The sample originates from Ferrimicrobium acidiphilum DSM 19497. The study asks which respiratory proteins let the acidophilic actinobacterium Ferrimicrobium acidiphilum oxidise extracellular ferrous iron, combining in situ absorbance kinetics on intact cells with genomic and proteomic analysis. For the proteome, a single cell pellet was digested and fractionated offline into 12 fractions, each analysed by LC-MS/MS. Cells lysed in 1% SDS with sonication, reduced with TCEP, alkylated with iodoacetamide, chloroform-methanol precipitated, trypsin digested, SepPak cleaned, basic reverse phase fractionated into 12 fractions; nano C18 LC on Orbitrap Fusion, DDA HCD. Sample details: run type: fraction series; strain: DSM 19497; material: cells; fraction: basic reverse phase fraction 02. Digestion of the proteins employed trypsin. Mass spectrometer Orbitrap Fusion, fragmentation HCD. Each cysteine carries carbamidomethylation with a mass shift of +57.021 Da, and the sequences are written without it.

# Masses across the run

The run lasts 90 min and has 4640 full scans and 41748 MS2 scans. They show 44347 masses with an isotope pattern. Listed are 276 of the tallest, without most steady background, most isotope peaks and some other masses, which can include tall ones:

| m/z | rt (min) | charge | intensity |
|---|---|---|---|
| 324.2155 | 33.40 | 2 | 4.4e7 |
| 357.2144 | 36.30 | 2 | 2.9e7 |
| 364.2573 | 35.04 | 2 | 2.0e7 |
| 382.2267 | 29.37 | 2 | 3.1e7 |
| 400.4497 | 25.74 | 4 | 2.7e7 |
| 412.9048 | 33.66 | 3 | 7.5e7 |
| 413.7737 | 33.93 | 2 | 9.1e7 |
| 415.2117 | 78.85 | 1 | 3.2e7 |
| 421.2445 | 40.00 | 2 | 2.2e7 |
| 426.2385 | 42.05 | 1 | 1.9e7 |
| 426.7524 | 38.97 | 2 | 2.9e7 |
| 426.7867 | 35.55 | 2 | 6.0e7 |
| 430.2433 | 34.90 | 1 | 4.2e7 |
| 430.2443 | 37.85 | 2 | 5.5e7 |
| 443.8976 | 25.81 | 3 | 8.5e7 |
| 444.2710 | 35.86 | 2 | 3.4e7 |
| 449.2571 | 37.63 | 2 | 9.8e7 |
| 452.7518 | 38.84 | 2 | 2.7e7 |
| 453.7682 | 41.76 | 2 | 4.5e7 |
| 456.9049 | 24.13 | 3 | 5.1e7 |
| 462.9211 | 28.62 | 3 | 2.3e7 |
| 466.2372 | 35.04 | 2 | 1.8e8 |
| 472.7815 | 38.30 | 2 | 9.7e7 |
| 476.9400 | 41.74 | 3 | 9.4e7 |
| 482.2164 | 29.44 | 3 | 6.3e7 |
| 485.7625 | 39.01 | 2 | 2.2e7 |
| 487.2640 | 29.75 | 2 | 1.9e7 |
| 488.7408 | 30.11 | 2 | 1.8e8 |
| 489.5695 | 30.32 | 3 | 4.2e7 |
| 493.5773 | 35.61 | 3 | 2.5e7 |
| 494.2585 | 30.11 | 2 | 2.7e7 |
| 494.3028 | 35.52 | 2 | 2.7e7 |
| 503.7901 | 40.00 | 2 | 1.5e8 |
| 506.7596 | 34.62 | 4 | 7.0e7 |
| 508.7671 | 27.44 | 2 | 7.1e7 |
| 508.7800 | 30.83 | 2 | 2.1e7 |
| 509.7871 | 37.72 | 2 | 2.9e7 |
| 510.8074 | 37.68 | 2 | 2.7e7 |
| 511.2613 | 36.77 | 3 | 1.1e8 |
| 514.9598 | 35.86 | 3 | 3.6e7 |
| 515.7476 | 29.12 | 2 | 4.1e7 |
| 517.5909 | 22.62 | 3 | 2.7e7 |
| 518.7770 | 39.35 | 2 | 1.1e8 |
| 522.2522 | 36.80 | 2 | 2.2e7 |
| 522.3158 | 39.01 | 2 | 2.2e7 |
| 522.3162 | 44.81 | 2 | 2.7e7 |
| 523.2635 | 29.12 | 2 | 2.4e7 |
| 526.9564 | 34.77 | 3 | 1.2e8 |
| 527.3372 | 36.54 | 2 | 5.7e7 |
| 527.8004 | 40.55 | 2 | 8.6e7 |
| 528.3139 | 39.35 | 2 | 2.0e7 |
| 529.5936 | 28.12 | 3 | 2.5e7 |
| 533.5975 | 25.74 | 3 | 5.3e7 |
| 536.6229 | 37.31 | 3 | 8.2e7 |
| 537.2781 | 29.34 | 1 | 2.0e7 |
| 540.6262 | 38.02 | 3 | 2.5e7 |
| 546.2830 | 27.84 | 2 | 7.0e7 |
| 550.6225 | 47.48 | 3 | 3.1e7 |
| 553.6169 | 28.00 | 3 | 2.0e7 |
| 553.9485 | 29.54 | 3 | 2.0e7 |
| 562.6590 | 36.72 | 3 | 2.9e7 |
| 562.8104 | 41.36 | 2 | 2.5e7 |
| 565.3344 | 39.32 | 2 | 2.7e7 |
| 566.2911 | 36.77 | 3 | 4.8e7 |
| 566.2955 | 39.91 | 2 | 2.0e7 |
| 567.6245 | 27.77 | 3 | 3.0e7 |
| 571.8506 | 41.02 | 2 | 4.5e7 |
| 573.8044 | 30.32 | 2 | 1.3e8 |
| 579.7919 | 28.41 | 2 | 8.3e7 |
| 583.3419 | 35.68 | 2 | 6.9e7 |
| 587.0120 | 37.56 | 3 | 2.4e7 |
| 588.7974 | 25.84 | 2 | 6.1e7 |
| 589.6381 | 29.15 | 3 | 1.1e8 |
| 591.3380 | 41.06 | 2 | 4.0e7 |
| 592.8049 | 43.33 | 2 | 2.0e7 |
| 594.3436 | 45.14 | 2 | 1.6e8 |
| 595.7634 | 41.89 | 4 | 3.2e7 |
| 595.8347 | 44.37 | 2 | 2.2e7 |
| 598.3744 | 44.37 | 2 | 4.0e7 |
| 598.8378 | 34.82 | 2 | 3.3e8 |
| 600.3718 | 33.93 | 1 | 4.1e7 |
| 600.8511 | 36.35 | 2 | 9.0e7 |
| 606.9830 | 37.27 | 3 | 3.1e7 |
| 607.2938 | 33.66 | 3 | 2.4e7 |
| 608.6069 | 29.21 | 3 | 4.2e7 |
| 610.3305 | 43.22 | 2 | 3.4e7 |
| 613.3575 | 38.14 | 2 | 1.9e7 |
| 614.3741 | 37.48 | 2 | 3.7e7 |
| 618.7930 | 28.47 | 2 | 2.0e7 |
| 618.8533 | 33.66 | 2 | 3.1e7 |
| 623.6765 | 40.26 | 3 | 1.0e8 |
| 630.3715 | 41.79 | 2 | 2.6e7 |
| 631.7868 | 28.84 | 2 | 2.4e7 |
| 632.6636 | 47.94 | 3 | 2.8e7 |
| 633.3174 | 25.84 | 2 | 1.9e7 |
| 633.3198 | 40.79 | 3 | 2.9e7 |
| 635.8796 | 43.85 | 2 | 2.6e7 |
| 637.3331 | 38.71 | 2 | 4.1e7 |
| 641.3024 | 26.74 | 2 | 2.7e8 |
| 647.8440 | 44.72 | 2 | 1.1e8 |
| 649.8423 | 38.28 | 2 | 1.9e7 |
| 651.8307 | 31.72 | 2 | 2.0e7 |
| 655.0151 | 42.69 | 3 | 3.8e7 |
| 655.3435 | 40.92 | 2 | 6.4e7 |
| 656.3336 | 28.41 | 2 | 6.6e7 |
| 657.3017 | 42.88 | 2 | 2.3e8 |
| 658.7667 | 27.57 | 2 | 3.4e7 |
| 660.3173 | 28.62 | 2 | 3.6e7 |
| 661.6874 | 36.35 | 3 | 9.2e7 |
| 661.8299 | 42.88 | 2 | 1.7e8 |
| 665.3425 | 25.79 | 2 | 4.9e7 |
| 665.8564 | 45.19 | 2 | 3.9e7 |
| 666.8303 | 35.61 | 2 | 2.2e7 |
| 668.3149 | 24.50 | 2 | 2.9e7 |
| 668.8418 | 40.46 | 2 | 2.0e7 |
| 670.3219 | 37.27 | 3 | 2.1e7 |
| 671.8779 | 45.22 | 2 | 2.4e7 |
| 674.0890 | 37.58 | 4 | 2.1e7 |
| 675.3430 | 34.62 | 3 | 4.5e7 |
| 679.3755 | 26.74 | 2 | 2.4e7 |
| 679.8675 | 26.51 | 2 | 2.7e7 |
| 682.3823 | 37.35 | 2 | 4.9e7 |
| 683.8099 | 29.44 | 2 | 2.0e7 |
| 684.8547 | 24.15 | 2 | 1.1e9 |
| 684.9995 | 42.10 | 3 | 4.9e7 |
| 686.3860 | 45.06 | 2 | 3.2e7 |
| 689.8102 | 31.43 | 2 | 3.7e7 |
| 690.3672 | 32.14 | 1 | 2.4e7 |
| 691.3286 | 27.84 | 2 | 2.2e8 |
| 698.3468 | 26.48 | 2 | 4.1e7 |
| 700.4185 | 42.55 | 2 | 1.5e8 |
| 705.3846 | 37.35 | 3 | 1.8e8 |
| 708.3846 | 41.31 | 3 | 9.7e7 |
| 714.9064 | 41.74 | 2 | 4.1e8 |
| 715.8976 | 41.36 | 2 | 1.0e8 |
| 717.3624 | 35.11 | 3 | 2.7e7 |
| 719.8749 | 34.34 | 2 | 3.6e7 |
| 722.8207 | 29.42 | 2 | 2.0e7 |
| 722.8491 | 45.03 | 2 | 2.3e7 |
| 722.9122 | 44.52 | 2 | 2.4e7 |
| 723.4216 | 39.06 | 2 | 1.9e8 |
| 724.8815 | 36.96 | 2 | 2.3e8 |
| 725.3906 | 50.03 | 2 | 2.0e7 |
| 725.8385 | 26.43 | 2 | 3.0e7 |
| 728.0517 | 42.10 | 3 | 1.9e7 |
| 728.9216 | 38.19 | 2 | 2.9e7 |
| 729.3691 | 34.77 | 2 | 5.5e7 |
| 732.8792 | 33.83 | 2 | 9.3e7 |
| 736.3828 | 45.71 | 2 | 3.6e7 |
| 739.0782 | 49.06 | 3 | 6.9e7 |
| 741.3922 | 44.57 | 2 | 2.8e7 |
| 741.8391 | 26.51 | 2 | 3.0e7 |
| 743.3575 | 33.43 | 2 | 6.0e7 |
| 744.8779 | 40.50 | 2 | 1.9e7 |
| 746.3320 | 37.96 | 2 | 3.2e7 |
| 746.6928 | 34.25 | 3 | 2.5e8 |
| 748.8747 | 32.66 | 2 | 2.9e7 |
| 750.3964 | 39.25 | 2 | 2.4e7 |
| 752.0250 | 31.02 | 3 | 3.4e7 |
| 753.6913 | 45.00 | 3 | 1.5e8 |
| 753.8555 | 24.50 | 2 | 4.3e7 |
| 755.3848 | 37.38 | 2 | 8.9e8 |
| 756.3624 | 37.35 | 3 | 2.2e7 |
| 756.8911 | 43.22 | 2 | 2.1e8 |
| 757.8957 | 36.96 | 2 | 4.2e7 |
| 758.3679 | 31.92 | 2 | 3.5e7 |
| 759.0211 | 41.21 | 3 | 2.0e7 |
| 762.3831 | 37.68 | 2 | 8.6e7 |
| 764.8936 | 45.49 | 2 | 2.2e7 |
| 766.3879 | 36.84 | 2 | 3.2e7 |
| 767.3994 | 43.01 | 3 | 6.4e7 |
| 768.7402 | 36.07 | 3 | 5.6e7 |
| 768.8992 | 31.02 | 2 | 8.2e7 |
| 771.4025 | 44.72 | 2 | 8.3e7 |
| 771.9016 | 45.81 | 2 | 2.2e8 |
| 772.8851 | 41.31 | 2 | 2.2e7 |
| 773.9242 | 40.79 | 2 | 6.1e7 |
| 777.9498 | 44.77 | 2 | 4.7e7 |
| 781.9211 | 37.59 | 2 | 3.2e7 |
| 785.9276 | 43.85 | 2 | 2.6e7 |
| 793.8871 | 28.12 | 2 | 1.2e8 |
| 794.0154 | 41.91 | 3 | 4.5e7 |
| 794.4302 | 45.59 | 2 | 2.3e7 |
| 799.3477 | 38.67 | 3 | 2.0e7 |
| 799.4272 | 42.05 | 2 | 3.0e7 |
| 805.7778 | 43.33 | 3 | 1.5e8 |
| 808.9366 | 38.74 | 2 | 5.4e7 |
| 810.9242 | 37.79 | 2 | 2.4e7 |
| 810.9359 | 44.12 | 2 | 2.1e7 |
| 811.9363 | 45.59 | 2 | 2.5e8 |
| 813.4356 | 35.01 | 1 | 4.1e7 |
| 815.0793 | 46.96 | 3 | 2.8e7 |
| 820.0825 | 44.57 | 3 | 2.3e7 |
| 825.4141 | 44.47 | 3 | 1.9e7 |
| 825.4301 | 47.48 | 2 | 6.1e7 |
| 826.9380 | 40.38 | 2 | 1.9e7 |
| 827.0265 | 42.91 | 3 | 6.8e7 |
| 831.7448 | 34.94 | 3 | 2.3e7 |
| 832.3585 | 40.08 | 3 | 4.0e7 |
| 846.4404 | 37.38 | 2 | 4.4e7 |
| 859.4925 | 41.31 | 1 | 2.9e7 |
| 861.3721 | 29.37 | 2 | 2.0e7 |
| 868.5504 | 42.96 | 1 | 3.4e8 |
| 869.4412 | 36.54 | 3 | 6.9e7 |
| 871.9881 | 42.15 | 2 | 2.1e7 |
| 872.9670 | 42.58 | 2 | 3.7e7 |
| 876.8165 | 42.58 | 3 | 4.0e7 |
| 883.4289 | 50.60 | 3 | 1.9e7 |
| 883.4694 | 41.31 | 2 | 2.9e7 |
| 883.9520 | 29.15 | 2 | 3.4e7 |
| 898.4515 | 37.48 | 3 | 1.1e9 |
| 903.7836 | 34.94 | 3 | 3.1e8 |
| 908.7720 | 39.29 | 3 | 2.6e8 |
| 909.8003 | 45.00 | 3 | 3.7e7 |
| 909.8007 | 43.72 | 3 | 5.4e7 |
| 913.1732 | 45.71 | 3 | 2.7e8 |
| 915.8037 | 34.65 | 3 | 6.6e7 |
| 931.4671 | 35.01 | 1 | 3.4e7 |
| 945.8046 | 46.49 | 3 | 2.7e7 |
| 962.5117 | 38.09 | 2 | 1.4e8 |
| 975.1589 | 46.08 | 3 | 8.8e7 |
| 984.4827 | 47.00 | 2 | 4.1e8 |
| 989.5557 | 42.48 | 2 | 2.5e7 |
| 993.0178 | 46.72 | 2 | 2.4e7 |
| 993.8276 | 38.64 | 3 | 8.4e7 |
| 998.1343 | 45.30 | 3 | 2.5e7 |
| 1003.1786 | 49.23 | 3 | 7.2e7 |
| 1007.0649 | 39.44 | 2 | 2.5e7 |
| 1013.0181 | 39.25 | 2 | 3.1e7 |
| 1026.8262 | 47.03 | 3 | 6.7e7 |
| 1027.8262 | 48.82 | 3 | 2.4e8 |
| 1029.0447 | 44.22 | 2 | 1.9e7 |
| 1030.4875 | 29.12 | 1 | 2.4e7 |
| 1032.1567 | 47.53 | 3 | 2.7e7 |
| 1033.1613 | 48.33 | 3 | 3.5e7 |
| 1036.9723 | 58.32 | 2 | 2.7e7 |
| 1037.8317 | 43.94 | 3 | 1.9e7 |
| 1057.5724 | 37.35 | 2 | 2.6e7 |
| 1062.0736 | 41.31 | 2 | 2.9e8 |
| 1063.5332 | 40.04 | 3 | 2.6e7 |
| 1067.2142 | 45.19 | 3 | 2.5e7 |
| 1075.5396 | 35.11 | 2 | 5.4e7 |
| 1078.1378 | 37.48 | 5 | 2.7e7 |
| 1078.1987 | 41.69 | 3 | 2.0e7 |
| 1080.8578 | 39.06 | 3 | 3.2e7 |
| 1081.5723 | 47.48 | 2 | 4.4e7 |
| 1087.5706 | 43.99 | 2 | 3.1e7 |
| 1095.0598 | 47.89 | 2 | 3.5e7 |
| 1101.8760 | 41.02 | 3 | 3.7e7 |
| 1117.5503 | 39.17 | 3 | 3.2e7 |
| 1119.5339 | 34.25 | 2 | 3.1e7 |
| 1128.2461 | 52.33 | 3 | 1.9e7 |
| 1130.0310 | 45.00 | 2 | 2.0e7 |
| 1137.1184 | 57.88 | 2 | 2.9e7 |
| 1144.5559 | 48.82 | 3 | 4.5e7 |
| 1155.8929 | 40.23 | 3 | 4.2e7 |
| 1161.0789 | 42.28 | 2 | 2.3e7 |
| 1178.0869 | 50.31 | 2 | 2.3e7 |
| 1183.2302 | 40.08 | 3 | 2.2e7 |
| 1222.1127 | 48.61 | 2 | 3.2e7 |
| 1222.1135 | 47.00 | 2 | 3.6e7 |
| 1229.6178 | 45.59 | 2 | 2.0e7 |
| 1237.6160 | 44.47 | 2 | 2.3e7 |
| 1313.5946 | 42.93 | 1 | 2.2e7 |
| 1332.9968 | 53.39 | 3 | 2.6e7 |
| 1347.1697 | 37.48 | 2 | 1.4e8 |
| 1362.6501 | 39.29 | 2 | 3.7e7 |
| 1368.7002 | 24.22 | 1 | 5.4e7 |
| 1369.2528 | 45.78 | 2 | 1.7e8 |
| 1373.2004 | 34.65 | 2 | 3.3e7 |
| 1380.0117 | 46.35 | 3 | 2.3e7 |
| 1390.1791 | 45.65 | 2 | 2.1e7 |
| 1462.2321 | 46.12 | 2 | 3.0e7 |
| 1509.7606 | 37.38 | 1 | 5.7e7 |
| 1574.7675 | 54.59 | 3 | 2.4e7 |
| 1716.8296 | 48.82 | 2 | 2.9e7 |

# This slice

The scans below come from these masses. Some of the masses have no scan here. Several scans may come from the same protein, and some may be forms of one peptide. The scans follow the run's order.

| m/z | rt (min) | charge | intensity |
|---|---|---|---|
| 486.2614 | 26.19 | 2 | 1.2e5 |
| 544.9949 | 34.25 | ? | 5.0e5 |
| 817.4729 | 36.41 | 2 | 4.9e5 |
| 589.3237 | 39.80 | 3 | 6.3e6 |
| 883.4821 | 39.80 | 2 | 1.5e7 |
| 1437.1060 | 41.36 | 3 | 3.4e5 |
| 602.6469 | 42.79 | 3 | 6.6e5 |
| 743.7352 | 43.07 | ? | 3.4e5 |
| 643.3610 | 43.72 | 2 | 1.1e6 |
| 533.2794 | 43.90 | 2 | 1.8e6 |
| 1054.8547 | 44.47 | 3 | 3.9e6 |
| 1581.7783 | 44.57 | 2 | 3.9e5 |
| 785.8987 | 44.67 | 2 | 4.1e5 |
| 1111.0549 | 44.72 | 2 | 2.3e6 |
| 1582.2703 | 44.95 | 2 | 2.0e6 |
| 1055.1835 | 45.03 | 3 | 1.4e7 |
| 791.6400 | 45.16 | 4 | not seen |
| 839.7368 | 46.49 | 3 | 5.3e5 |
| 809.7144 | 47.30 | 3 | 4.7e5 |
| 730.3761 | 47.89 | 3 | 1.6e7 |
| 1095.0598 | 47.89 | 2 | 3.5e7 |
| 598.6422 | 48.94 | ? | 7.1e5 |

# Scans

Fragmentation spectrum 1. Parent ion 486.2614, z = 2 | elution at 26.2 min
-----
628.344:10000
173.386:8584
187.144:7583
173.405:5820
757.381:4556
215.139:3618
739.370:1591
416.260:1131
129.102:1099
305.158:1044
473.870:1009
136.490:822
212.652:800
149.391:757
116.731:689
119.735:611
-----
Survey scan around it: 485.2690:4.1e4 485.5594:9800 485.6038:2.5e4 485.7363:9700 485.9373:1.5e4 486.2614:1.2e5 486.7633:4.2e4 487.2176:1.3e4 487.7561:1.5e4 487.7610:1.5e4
Fragment matches: y5 at 628.34, a2 at 187.14, y6 at 757.38, b2 at 215.14, y6-H2O at 739.37, y3 at 416.26
Best hit: TLEPDQIR
P(correct): 90%
Competing matches: none in contention

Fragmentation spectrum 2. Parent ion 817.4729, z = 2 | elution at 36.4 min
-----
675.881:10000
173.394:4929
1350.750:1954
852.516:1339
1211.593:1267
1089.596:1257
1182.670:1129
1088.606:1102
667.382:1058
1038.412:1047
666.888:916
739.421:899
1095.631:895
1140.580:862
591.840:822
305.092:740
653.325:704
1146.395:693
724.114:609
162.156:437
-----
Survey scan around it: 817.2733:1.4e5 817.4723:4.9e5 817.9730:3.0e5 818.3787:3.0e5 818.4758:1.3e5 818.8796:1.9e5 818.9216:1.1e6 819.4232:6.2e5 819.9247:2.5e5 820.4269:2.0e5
Fragment matches: y13++ at 675.88, y13 at 1350.75, y7 at 852.52, y11 at 1182.67, y6 at 739.42, y10 at 1095.63, y11++ at 591.84
Best hit: LGIPASGSVIHTLNVR
P(correct): 90%
Competing matches: none in contention

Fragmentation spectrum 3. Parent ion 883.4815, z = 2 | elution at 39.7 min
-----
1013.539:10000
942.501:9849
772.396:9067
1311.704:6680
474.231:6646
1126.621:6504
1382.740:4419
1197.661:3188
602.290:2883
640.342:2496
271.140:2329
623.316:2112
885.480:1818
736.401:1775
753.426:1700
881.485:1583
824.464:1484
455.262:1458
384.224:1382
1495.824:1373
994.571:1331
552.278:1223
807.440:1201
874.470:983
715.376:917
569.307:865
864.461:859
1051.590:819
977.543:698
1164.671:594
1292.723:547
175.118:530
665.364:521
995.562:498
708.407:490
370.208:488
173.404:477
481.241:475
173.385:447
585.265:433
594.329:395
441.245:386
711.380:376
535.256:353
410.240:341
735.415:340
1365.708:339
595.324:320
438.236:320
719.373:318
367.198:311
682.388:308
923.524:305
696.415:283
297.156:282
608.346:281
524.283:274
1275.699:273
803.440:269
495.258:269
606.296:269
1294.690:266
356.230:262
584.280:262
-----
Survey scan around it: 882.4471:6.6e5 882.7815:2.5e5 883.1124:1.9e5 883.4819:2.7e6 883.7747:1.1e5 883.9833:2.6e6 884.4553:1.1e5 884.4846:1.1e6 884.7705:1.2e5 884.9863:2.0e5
Fragment matches: y10 at 1013.54, y9 at 942.50, y7 at 772.40, y13 at 1311.70, y4 at 474.23, y11 at 1126.62, y14 at 1382.74, y12 at 1197.66, y5 at 602.29, b7 at 640.34, b3 at 271.14, b7-NH3 at 623.32, y8 at 885.48, b8-NH3 at 736.40, b8 at 753.43, b10 at 881.49, b9 at 824.46, b5 at 455.26, b4 at 384.22, y15 at 1495.82, b11 at 994.57, b6-NH3 at 552.28, b9-NH3 at 807.44, prec-H2O++ at 874.47, y6 at 715.38, b6 at 569.31, b10-NH3 at 864.46, b12 at 1051.59, b11-NH3 at 977.54, b13 at 1164.67, b14 at 1292.72, y1 at 175.12, LANA internal at 370.21, y5-NH3 at 585.27, b8-H2O at 735.42, y14-NH3 at 1365.71, b5-NH3 at 438.24, b4-NH3 at 367.20, b14-NH3 at 1275.70, y16-H2O++ at 803.44, a4 at 356.23, y5-H2O at 584.28
Best hit: AAQLANALAGIGIQPSDR
P(correct): 99%
Competing matches: none in contention

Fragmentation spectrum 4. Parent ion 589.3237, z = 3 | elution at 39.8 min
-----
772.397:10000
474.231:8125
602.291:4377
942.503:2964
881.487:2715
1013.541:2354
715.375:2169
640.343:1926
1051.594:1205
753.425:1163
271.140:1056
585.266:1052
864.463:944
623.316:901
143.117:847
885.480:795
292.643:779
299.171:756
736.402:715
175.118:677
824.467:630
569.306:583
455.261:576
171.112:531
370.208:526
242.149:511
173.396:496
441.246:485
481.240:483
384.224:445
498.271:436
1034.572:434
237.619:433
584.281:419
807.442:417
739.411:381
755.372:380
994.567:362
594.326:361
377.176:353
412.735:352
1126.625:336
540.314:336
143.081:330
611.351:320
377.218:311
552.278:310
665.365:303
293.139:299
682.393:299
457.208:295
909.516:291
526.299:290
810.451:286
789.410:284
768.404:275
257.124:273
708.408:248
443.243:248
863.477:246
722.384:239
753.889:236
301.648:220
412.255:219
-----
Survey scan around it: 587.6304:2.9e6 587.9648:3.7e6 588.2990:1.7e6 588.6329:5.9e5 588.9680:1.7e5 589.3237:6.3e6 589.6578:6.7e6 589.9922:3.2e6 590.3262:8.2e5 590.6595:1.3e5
The same neutral mass as scan 3, in a different charge state and at about the same time. The peaks in common include scan 3's y4, y5, y6, y7, y8, y9, y10 and y11.
Fragment matches: y7 at 772.40, y4 at 474.23, y5 at 602.29, y9 at 942.50, b10 at 881.49, y10 at 1013.54, y6 at 715.38, b7 at 640.34, b12 at 1051.59, b8 at 753.43, b3 at 271.14, y5-NH3 at 585.27, b10-NH3 at 864.46, b7-NH3 at 623.32, GI-CO internal at 143.12, y8 at 885.48, y5-H2O++ at 292.64, LAN internal at 299.17, b8-NH3 at 736.40, y1 at 175.12, b9 at 824.47, b6 at 569.31, b5 at 455.26, GI internal at 171.11, LANA internal at 370.21, QL internal at 242.15, b4 at 384.22, y10-H2O++ at 498.27, b12-NH3 at 1034.57, y4++ at 237.62, y5-H2O at 584.28, b9-NH3 at 807.44, y15-H2O++ at 739.41, y7-NH3 at 755.37, b11 at 994.57, y3 at 377.18, y11 at 1126.63, b2 at 143.08, b6-NH3 at 552.28, y5-NH3++ at 293.14, y4-NH3 at 457.21, ANA internal at 257.12, y8++ at 443.24, b10-H2O at 863.48, y5++ at 301.65, IGIQ internal at 412.26
Best hit: AAQLANALAGIGIQPSDR
P(correct): 99%
Competing matches: none in contention

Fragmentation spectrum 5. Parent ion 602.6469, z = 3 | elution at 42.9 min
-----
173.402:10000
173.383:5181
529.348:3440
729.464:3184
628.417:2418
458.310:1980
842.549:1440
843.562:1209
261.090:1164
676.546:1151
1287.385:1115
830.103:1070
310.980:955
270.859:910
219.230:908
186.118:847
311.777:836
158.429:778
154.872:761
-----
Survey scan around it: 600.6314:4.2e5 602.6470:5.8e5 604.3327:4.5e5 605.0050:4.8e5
Fragment matches: y5 at 529.35, y7 at 729.46, y6 at 628.42, y4 at 458.31, y8 at 842.55, b2 at 261.09
Best hit: MESTMQQGALTVAGILR
P(correct): 90%
Competing matches: none in contention

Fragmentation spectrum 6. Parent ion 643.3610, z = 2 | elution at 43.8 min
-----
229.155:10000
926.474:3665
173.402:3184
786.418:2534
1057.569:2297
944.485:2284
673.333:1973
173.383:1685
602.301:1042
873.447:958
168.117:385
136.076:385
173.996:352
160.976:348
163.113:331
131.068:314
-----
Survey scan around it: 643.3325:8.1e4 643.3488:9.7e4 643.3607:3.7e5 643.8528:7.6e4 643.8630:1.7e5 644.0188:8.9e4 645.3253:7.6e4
Fragment matches: y2 at 229.16, b9-H2O at 926.47, b7 at 786.42, b10 at 1057.57, b9 at 944.49, b6 at 673.33, b8 at 873.45, imm. Y at 136.08
Best hit: STYLHAISALPL
P(correct): 99%
Competing matches: none in contention

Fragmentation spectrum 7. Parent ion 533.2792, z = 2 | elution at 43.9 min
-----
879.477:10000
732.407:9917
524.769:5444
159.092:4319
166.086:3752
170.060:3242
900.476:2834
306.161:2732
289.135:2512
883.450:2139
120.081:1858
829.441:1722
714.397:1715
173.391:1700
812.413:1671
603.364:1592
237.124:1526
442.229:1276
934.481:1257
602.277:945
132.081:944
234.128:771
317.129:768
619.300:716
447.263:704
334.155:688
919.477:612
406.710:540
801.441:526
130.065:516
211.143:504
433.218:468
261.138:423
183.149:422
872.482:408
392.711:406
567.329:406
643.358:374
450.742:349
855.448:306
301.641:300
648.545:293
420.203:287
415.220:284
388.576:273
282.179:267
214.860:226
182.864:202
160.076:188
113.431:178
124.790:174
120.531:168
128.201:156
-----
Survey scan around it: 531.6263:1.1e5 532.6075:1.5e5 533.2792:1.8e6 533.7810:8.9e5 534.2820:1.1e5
Fragment matches: y7 at 879.48, y6 at 732.41, prec-NH3++ at 524.77, imm. W at 159.09, y1 at 166.09, b7 at 900.48, a2 at 306.16, b7-NH3 at 883.45, imm. F at 120.08, b6 at 829.44, y6-H2O at 714.40, b6-NH3 at 812.41, y5 at 603.36, y2 at 237.12, b7-NH3++ at 442.23, b4-NH3 at 602.28, b4 at 619.30, y4 at 447.26, b2 at 334.16, b6-NH3++ at 406.71, a6 at 801.44, PL internal at 211.14, FER internal at 433.22, PL-CO internal at 183.15, a7 at 872.48, b7++ at 450.74, b4-NH3++ at 301.64, b6++ at 415.22
Best hit: WFERPLAF
P(correct): 99%
Competing matches: none in contention

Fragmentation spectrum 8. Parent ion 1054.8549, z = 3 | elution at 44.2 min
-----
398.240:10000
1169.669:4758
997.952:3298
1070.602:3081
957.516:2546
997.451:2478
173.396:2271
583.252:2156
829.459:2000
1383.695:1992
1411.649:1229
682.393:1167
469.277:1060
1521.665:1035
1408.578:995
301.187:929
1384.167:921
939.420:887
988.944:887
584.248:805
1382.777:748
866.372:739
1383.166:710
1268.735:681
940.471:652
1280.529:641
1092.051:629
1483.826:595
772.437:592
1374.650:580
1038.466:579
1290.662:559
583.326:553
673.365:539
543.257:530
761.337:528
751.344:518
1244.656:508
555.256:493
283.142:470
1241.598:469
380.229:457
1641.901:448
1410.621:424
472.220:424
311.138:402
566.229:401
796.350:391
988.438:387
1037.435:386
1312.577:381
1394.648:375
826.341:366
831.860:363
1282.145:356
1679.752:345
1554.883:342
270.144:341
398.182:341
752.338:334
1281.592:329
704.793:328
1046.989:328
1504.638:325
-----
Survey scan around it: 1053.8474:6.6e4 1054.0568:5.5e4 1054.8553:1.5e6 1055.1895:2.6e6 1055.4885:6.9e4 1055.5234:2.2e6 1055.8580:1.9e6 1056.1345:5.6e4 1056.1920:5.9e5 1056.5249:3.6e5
Fragment matches: y4 at 398.24, y11 at 1169.67, y10 at 1070.60, y9 at 957.52, b5 at 583.25, y8 at 829.46, y7 at 682.39, y5 at 469.28, b15 at 1521.67, b14 at 1408.58, y3 at 301.19, y13 at 1382.78, b8 at 866.37, y12 at 1268.74, b13 at 1280.53, y14 at 1483.83, y26++ at 1290.66, y6 at 583.33, b7 at 751.34, a5 at 555.26, a2 at 283.14, y4-H2O at 380.23, y16 at 1641.90, b2 at 311.14, b5-NH3 at 566.23, b10 at 1037.44, y26-NH3++ at 1282.15, b17 at 1679.75, y15 at 1554.88, b15-NH3 at 1504.64
Best hit: FYSGQPAN(deam)GNGGEQLSATNVVIQFVNAPPGK
P(correct): 90%
Competing matches: FYSGQPANGN(deam)GGEQLSATNVVIQFVNAPPGK (confidence 10%)
Positional isomers that this scan does not fully resolve.

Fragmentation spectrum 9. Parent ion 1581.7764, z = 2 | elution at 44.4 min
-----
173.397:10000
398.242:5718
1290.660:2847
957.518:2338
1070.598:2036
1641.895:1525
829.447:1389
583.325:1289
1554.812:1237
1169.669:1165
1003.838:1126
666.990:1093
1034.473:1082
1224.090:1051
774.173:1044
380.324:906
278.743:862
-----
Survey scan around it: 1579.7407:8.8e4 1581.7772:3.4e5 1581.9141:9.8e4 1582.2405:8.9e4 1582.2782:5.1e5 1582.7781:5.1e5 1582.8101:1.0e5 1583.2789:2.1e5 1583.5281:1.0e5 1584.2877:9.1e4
Fragment matches: y4 at 398.24, y26++ at 1290.66, y9 at 957.52, y10 at 1070.60, y16 at 1641.90, y8 at 829.45, y6 at 583.33, y11 at 1169.67
Best hit: FYSGQPANGN(deam)GGEQLSATNVVIQFVNAPPGK
P(correct): 45%
Competing matches: FYSGQPAN(deam)GNGGEQLSATNVVIQFVNAPPGK (confidence 45%); something else (confidence 10%)

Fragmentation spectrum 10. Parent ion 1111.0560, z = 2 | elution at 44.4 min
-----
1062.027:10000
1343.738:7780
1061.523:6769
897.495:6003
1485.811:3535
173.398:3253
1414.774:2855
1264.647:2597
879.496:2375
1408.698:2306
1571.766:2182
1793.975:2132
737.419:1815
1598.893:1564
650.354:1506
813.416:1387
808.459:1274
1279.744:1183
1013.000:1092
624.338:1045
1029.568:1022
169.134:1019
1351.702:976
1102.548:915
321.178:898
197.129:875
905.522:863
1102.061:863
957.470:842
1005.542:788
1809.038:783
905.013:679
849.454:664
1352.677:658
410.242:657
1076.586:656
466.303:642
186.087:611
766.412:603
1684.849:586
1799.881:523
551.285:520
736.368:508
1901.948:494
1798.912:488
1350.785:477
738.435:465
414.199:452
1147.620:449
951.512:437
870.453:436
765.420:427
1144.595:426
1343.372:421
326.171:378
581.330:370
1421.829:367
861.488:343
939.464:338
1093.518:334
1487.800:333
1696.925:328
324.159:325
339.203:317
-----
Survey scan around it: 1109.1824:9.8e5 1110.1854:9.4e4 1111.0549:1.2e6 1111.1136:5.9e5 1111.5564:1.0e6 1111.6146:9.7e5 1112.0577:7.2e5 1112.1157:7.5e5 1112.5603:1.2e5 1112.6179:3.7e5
Fragment matches: y19++ iso1 at 1062.03, y19++ at 1061.52, y11 at 1264.65, y13 at 1408.70, y14 at 1571.77, b6 at 650.35, b7 at 813.42, y18++ at 1013.00, a2 at 169.13, prec-NH3++ at 1102.55, y3 at 321.18, b2 at 197.13, prec-H2O++ at 1102.06, b9 at 957.47, y15 at 1684.85, PPENL internal at 551.29, y8 at 951.51, b9-H2O at 939.46, PPE internal at 324.16
Best hit: VPPENLYGSPSEIW(diox)SLVSSK
P(correct): 80%
Competing matches: something else (confidence 20%)

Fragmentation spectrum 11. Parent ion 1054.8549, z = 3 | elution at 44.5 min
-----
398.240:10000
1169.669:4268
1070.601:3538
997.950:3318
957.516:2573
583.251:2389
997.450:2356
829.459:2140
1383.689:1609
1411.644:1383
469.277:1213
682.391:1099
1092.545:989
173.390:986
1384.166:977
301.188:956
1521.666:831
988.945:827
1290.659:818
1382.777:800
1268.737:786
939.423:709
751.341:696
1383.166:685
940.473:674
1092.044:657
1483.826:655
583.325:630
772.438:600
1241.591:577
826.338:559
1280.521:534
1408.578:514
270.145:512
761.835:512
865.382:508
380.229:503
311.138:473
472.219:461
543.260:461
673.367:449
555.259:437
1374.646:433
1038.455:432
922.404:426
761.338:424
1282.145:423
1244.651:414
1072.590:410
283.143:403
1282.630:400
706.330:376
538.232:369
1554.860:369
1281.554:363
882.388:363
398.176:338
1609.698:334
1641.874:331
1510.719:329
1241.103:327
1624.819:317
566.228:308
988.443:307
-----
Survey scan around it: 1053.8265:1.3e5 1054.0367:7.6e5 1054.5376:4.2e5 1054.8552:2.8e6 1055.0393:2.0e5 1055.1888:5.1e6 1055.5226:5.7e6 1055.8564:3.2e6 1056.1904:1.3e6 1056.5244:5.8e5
Same precursor as scan 8 and at about the same time. A modification may sit on another residue here, which would move the fragments between the two sites. Shared peaks include scan 8's y9, y10, y11, y12, y13, y14, y15 and y26++.
Fragment matches: y4 at 398.24, y11 at 1169.67, y10 at 1070.60, y9 at 957.52, b5 at 583.25, y8 at 829.46, y5 at 469.28, y7 at 682.39, y3 at 301.19, b15 at 1521.67, y26++ at 1290.66, y13 at 1382.78, y12 at 1268.74, b7 at 751.34, y14 at 1483.83, y6 at 583.33, b13 at 1280.52, b14 at 1408.58, b8 at 865.38, y4-H2O at 380.23, b2 at 311.14, a5 at 555.26, b9 at 922.40, y26-NH3++ at 1282.15, a2 at 283.14, y15 at 1554.86, b3 at 398.18, b5-NH3 at 566.23
Best hit: FYSGQPANGN(deam)GGEQLSATNVVIQFVNAPPGK
P(correct): 90%
Competing matches: none in contention

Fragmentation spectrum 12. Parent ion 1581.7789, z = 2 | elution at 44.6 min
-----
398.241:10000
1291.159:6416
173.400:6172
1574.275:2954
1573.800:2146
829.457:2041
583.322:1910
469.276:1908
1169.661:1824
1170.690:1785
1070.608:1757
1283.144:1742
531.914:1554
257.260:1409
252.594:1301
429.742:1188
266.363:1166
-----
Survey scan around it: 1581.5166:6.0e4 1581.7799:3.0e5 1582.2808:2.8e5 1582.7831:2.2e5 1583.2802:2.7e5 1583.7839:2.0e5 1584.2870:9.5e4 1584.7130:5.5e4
Fragment matches: y4 at 398.24, y8 at 829.46, y6 at 583.32, y5 at 469.28, y11 at 1169.66, y10 at 1070.61
Best hit: FYSGQPANGN(deam)GGEQLSATNVVIQFVNAPPGK
P(correct): 25%
Competing matches: FYSGQPAN(deam)GNGGEQLSATNVVIQFVNAPPGK (confidence 25%); something else (confidence 50%)

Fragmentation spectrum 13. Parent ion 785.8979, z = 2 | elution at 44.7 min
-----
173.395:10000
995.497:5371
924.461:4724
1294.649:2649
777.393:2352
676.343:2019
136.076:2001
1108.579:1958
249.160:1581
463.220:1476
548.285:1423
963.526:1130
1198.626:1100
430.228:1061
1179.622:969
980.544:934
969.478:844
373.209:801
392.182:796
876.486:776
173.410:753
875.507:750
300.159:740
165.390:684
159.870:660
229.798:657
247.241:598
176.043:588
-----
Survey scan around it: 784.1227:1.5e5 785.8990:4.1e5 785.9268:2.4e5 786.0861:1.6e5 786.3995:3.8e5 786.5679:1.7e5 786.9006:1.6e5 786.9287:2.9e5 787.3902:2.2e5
Fragment matches: y9 at 995.50, y8 at 924.46, y12 at 1294.65, y7 at 777.39, y6 at 676.34, imm. Y at 136.08, y10 at 1108.58, a2 at 249.16, b4 at 463.22, y4 at 548.29, y11 at 1179.62, b3 at 392.18, IDA internal at 300.16
Best hit: YIDALAFTGAPFER
P(correct): 99%
Competing matches: none in contention

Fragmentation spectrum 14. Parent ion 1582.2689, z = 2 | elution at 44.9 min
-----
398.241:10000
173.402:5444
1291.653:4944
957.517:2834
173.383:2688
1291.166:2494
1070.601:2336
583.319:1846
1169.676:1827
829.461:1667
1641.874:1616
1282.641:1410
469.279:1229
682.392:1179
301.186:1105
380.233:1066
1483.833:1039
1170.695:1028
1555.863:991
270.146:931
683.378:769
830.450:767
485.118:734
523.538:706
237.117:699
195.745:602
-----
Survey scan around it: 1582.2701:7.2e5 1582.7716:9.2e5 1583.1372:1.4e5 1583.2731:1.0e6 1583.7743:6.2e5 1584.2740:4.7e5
Fragment matches: y4 at 398.24, y9 at 957.52, y26++ at 1291.17, y10 at 1070.60, y6 at 583.32, y11 at 1169.68, y8 at 829.46, y26-NH3++ at 1282.64, y5 at 469.28, y7 at 682.39, y3 at 301.19, y4-H2O at 380.23, y14 at 1483.83
Best hit: FYSGQPAN(deam)GN(deam)GGEQLSATNVVIQFVNAPPGK
P(correct): 45%
Competing matches: FYSGQPANGN(deam)GGEQ(deam)LSATNVVIQFVNAPPGK (confidence 10%); FYSGQPAN(deam)GNGGEQ(deam)LSATNVVIQFVNAPPGK (confidence 10%); something else (confidence 35%)
Positional isomers that this scan does not fully resolve.

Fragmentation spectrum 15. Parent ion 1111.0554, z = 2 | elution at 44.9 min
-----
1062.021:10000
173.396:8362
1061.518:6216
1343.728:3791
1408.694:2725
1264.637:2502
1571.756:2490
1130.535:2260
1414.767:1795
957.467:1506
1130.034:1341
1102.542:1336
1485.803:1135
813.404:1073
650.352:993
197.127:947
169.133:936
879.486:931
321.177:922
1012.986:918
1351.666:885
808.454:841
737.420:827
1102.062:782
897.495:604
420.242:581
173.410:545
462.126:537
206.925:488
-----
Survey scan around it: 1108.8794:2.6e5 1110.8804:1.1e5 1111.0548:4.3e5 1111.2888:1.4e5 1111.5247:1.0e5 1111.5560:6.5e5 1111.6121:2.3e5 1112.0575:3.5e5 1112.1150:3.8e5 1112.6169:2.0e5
Fragment matches: y19++ iso1 at 1062.02, y19++ at 1061.52, y13 at 1408.69, y11 at 1264.64, y14 at 1571.76, b9 at 957.47, prec-NH3++ at 1102.54, b7 at 813.40, b6 at 650.35, b2 at 197.13, a2 at 169.13, y3 at 321.18, y18++ at 1012.99, y12 at 1351.67, prec-H2O++ at 1102.06, y4 at 420.24
Best hit: VPPENLYGSPSEIW(diox)SLVSSK
P(correct): 35%
Competing matches: something else (confidence 65%)

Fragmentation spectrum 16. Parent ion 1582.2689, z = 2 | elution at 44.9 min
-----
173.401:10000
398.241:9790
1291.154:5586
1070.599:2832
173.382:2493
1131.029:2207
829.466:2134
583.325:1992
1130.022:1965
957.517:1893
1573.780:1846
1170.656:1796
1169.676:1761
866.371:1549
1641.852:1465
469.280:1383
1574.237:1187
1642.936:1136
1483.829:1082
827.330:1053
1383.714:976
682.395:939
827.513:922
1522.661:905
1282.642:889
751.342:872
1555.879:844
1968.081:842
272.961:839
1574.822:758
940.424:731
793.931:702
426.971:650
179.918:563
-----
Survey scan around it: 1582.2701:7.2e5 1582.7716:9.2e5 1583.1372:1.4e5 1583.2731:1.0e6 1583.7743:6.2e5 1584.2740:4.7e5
Relative to scan 8, this peptide measures about 0.98 Da heavier. Recurring here: that scan's y5, y6, y7, y8, y9, y10, y11 and y14. Moved by the same mass, divided by the ion's charge: that scan's b15 to 1522.66, y26++ to 1291.15.
Fragment matches: y4 at 398.24, y26++ at 1291.15, y10 at 1070.60, y8 at 829.47, y6 at 583.33, y9 at 957.52, prec-NH3++ at 1573.78, y11 at 1169.68, b8 at 866.37, y5 at 469.28, y14 at 1483.83, y28++ at 1383.71, y7 at 682.40, b15 at 1522.66, y26-NH3++ at 1282.64, b7 at 751.34
Best hit: FYSGQPAN(deam)GN(deam)GGEQLSATNVVIQFVNAPPGK
P(correct): 70%
Competing matches: FYSGQPAN(deam)GNGGEQ(deam)LSATNVVIQFVNAPPGK (confidence 15%); something else (confidence 15%)
Positional isomers that this scan does not fully resolve.

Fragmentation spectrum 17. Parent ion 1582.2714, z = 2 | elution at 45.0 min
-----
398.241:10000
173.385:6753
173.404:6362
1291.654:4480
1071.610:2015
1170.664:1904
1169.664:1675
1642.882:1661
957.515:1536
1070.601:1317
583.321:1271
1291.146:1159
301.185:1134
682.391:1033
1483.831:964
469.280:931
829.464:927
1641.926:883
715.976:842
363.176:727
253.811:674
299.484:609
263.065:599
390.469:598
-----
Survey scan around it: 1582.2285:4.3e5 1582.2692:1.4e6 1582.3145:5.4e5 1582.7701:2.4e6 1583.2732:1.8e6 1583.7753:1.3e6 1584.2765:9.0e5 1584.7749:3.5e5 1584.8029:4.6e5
Fragment matches: y4 at 398.24, y11 iso1 at 1170.66, y11 at 1169.66, y9 at 957.52, y10 at 1070.60, y6 at 583.32, y26++ at 1291.15, y3 at 301.19, y7 at 682.39, y14 at 1483.83, y5 at 469.28, y8 at 829.46, y16 at 1641.93
Best hit: FYSGQPAN(deam)GN(deam)GGEQLSATNVVIQFVNAPPGK
P(correct): 35%
Competing matches: FYSGQPANGN(deam)GGEQLSATN(deam)VVIQFVNAPPGK (confidence 10%); FYSGQPAN(deam)GNGGEQLSATN(deam)VVIQFVNAPPGK (confidence 10%); FYSGQPANGN(deam)GGEQ(deam)LSATNVVIQFVNAPPGK (confidence 10%); something else (confidence 35%)
Positional isomers that this scan does not fully resolve.

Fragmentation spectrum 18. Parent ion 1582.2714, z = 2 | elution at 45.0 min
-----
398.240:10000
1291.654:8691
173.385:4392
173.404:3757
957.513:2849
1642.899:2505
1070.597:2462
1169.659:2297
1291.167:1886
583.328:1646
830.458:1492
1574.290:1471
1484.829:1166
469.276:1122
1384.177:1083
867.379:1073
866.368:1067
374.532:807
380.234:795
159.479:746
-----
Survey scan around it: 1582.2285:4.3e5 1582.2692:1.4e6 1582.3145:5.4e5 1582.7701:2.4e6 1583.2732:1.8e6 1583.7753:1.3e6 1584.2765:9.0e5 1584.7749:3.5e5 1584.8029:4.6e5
Against scan 8, the neutral mass is about 0.99 Da heavier. The peaks in common include that scan's b8, y4, y5, y6, y9, y10 and y11. Shifted by that mass, divided by the ion's charge: scan 8's y14 to 1484.83, y16 to 1642.90, y26++ to 1291.17.
Fragment matches: y4 at 398.24, y9 at 957.51, y16 at 1642.90, y10 at 1070.60, y11 at 1169.66, y26++ at 1291.17, y6 at 583.33, y14 at 1484.83, y5 at 469.28, b8 at 866.37
Best hit: FYSGQPAN(deam)GNGGEQLSATN(deam)VVIQFVNAPPGK
P(correct): 60%
Competing matches: FYSGQPAN(deam)GN(deam)GGEQLSATNVVIQFVNAPPGK (confidence 15%); FYSGQPANGN(deam)GGEQLSATN(deam)VVIQFVNAPPGK (confidence 5%); something else (confidence 20%)
Positional isomers that this scan does not fully resolve.

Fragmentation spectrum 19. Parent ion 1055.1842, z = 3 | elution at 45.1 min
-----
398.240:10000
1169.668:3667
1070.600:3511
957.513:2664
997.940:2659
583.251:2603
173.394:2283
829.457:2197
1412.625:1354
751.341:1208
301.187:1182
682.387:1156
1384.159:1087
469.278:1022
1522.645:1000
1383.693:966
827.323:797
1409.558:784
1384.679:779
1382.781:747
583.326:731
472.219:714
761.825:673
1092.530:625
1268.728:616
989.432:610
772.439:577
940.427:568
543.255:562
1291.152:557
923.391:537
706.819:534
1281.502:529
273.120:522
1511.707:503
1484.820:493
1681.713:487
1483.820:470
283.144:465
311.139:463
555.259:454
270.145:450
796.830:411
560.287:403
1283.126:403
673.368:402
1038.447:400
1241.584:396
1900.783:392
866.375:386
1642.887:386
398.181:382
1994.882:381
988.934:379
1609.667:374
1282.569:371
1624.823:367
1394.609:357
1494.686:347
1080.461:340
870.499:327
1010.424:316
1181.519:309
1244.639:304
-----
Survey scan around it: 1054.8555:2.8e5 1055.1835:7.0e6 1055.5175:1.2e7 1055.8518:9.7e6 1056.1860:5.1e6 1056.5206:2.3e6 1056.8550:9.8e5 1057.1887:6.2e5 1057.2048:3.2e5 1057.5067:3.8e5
Against scan 8, this peptide measures about 0.99 Da heavier. Recurring here: that scan's y7, y8, y9, y10, y11, y12, y13 and y14. Shifted by that mass, divided by the ion's charge: scan 8's b13 to 1281.50, b14 to 1409.56, b15 to 1522.65, y26++ to 1291.15.
Fragment matches: y4 at 398.24, y11 at 1169.67, y10 at 1070.60, y9 at 957.51, b5 at 583.25, y8 at 829.46, b7 at 751.34, y3 at 301.19, y7 at 682.39, y5 at 469.28, b15 at 1522.65, y28++ at 1383.69, b14 at 1409.56, y13 at 1382.78, y6 at 583.33, y12 at 1268.73, y26++ at 1291.15, b9 at 923.39, b13 at 1281.50, SGQ internal at 273.12, y14 iso1 at 1484.82, y14 at 1483.82, a2 at 283.14, b2 at 311.14, a5 at 555.26, b8 at 866.38, b20 at 1994.88, b16 at 1609.67
Best hit: FYSGQPAN(deam)GN(deam)GGEQLSATNVVIQFVNAPPGK
P(correct): 95%
Competing matches: none in contention

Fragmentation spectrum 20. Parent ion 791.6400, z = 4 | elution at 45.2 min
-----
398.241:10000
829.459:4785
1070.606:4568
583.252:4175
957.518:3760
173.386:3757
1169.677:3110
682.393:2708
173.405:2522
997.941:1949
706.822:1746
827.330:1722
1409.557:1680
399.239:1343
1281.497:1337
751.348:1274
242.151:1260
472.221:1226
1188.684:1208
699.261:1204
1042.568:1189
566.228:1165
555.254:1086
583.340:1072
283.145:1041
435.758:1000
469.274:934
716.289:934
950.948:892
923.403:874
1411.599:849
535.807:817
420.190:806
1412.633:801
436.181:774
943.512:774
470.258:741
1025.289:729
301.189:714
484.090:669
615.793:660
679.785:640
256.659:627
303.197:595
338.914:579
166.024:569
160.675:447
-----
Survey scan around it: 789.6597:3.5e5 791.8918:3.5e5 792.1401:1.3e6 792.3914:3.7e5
Same neutral mass as scan 19, at another charge and at about the same time. Shared peaks include scan 19's y3, y4, y5, y7, y8, y9, y10 and y11.
Fragment matches: y4 at 398.24, y8 at 829.46, y10 at 1070.61, b5 at 583.25, y9 at 957.52, y11 at 1169.68, y7 at 682.39, b14 at 1409.56, b13 at 1281.50, b7 at 751.35, QL internal at 242.15, b5-NH3 at 566.23, a2 at 283.15, y5 at 469.27, b9 at 923.40, y10++ at 535.81, YSGQ internal at 436.18, y3 at 301.19
Best hit: FYSGQPAN(deam)GN(deam)GGEQLSATNVVIQFVNAPPGK
P(correct): 65%
Competing matches: FYSGQPANGN(deam)GGEQ(deam)LSATNVVIQFVNAPPGK (confidence 5%); FYSGQPAN(deam)GNGGEQ(deam)LSATNVVIQFVNAPPGK (confidence 5%); something else (confidence 25%)
Positional isomers that this scan does not fully resolve.

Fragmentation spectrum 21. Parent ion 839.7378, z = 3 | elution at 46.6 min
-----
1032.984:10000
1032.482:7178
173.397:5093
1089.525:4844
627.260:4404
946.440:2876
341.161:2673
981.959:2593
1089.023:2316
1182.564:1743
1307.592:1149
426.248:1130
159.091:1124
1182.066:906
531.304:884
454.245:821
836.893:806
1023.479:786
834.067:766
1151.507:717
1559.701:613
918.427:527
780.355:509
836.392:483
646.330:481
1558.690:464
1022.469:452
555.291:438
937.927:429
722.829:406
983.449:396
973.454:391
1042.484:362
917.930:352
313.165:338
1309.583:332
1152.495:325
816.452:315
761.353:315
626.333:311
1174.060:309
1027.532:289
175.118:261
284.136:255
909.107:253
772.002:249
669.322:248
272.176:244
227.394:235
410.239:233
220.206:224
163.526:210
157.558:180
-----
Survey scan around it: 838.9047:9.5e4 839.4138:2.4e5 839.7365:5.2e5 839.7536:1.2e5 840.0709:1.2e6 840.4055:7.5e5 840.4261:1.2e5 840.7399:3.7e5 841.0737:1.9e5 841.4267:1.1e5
Fragment matches: y19++ iso1 at 1032.98, y19++ at 1032.48, y20++ iso1 at 1089.53, y17++ at 946.44, b3 at 341.16, y18++ at 981.96, y20++ at 1089.02, y21++ iso1 at 1182.56, y11 at 1307.59, a4 at 426.25, imm. W at 159.09, y21++ at 1182.07, y4 at 531.30, b4 at 454.25, y15++ iso1 at 836.89, y19-H2O++ at 1023.48, prec-NH3+++ at 834.07, y9 at 1151.51, y14 iso1 at 1559.70, y16++ iso1 at 918.43, y15++ at 836.39, y5 at 646.33, y14 at 1558.69, y8 at 1022.47, b5 at 555.29, y17-NH3++ at 937.93, y12++ at 722.83, y18-NH3++ at 973.45, y16++ at 917.93, a3 at 313.17, y6 at 761.35, b6 at 626.33, y1 at 175.12
Best hit: GPWITAGYLGGHGVENFDDGWLR
P(correct): 99%
Competing matches: none in contention

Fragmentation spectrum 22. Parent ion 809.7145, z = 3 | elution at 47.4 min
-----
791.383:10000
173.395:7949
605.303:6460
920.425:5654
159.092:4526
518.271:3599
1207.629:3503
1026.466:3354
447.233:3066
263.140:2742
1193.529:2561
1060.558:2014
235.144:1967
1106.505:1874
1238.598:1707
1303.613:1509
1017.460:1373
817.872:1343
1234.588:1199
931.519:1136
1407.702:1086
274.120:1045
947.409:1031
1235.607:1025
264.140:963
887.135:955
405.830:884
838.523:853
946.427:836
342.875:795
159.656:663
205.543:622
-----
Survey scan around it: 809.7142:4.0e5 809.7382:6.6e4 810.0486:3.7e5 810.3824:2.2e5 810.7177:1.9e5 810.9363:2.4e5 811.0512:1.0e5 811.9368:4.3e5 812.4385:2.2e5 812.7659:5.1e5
Fragment matches: y7 at 791.38, y6 at 605.30, y8 at 920.43, imm. W at 159.09, y5 at 518.27, y18++ at 1026.47, y4 at 447.23, b2 at 263.14, y10 at 1193.53, a2 at 235.14, y9 at 1106.51, y18-H2O++ at 1017.46, SW internal at 274.12
Best hit: VYLPFSSPEDVSWEWSASANR
P(correct): 90%
Competing matches: none in contention

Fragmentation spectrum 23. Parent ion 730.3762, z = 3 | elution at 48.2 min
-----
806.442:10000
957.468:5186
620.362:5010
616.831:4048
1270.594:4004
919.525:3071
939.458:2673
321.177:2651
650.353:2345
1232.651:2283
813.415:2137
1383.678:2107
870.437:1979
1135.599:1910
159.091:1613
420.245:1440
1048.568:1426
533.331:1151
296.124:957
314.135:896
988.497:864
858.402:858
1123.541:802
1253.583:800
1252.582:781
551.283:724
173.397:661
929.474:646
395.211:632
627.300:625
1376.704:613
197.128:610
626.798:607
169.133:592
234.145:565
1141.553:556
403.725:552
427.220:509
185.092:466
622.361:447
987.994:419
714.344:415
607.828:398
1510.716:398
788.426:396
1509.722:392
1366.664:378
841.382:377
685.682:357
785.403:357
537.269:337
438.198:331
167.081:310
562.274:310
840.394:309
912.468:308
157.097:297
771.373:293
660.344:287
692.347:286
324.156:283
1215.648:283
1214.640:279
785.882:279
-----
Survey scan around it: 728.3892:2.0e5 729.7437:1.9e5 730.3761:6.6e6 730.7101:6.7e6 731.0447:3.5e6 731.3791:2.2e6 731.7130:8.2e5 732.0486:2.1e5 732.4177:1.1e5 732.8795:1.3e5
Fragment matches: y7 at 806.44, b9 at 957.47, y6 at 620.36, y11++ at 616.83, b12 at 1270.59, y8 at 919.53, b9-H2O at 939.46, y3 at 321.18, b6 at 650.35, y11 at 1232.65, b7 at 813.42, b13 at 1383.68, b8 at 870.44, y10 at 1135.60, imm. W at 159.09, y4 at 420.25, y9 at 1048.57, y5 at 533.33, PSE-H2O internal at 296.12, PSE internal at 314.14, y18-H2O++ iso1 at 988.50, b11-H2O at 1123.54, b12-H2O iso1 at 1253.58, b12-H2O at 1252.58, PPENL internal at 551.28, a9 at 929.47, y7-NH3++ at 395.21, y13 at 1376.70, b2 at 197.13, a2 at 169.13, y2 at 234.15, b11 at 1141.55, y7++ at 403.73, PSEI internal at 427.22, SP internal at 185.09, a6 at 622.36, y18-H2O++ at 987.99, PPENLY internal at 714.34, y11-H2O++ at 607.83, y7-H2O at 788.43, b13-NH3 at 1366.66, b5 at 537.27, PPEN internal at 438.20, SP-H2O internal at 167.08, SP-CO internal at 157.10, y12++ at 660.34, PPE internal at 324.16, y11-H2O iso1 at 1215.65, y11-H2O at 1214.64
Best hit: VPPENLYGSPSEIWSLVSSK
P(correct): 98%
Competing matches: none in contention

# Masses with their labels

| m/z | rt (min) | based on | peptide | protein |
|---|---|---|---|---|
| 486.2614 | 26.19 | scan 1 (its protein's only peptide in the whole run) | TLEPDQIR | N-glycosyltransferase (A0A0D8FY92) (rests on one peptide) |
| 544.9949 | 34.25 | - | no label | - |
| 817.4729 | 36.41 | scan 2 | LGIPASGSVIHTLNVR | Long-chain-fatty-acid--CoA ligase (A0A0D8FRX7) |
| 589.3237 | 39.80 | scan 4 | AAQLANALAGIGIQPSDR | Long-chain-fatty-acid--CoA ligase (A0A0D8FRX7) |
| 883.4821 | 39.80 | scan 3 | AAQLANALAGIGIQPSDR | Long-chain-fatty-acid--CoA ligase (A0A0D8FRX7) |
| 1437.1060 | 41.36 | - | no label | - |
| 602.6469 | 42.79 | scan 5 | MESTMQQGALTVAGILR | Long-chain-fatty-acid--CoA ligase (A0A0D8FRX7) |
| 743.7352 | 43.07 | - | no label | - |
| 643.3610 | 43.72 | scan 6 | STYLHAISALPL | Long-chain-fatty-acid--CoA ligase (A0A0D8FRX7) |
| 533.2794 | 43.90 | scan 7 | WFERPLAF | Long-chain-fatty-acid--CoA ligase (A0A0D8FRX7) |
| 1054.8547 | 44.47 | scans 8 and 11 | FYSGQPANGN(deam)GGEQLSATNVVIQFVNAPPGK | yerB |
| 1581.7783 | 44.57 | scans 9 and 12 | FYSGQPANGN(deam)GGEQLSATNVVIQFVNAPPGK (uncertain) | yerB |
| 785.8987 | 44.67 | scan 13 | YIDALAFTGAPFER | yerB |
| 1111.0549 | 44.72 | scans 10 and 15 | VPPENLYGSPSEIW(diox)SLVSSK (uncertain) | yerB, if the peptide is right |
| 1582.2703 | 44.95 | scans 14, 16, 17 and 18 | FYSGQPAN(deam)GN(deam)GGEQLSATNVVIQFVNAPPGK (site uncertain) | yerB |
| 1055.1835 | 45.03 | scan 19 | FYSGQPAN(deam)GN(deam)GGEQLSATNVVIQFVNAPPGK | yerB |
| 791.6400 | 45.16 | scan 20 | FYSGQPAN(deam)GN(deam)GGEQLSATNVVIQFVNAPPGK (uncertain) | yerB, if the peptide is right |
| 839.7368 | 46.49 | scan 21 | GPWITAGYLGGHGVENFDDGWLR | Long-chain-fatty-acid--CoA ligase (A0A0D8FRX7) |
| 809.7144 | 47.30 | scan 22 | VYLPFSSPEDVSWEWSASANR | yerB |
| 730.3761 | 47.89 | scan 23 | VPPENLYGSPSEIWSLVSSK | yerB |
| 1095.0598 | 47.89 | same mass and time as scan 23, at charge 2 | VPPENLYGSPSEIWSLVSSK | yerB |
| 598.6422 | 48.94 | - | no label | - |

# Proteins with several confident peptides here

- Scans 2, 3, 4, 5, 6, 7 and 21: 6 peptides of Long-chain-fatty-acid--CoA ligase (FEAC_23600, A0A0D8FRX7). These scans cover residues 3-19, 50-67, 83-98, 206-217, 399-421 and 479-486 of its 557 residues.
- Scans 8, 9, 11, 13, 16, 19, 22 and 23: 4 peptides of Putative lipoprotein YerB (yerB, A0A0D8FX20). These scans cover residues 185-198, 203-222, 245-265 and 269-299 of its 376 residues. Scans 10, 12, 14, 15, 17, 18 and 20 may belong here too.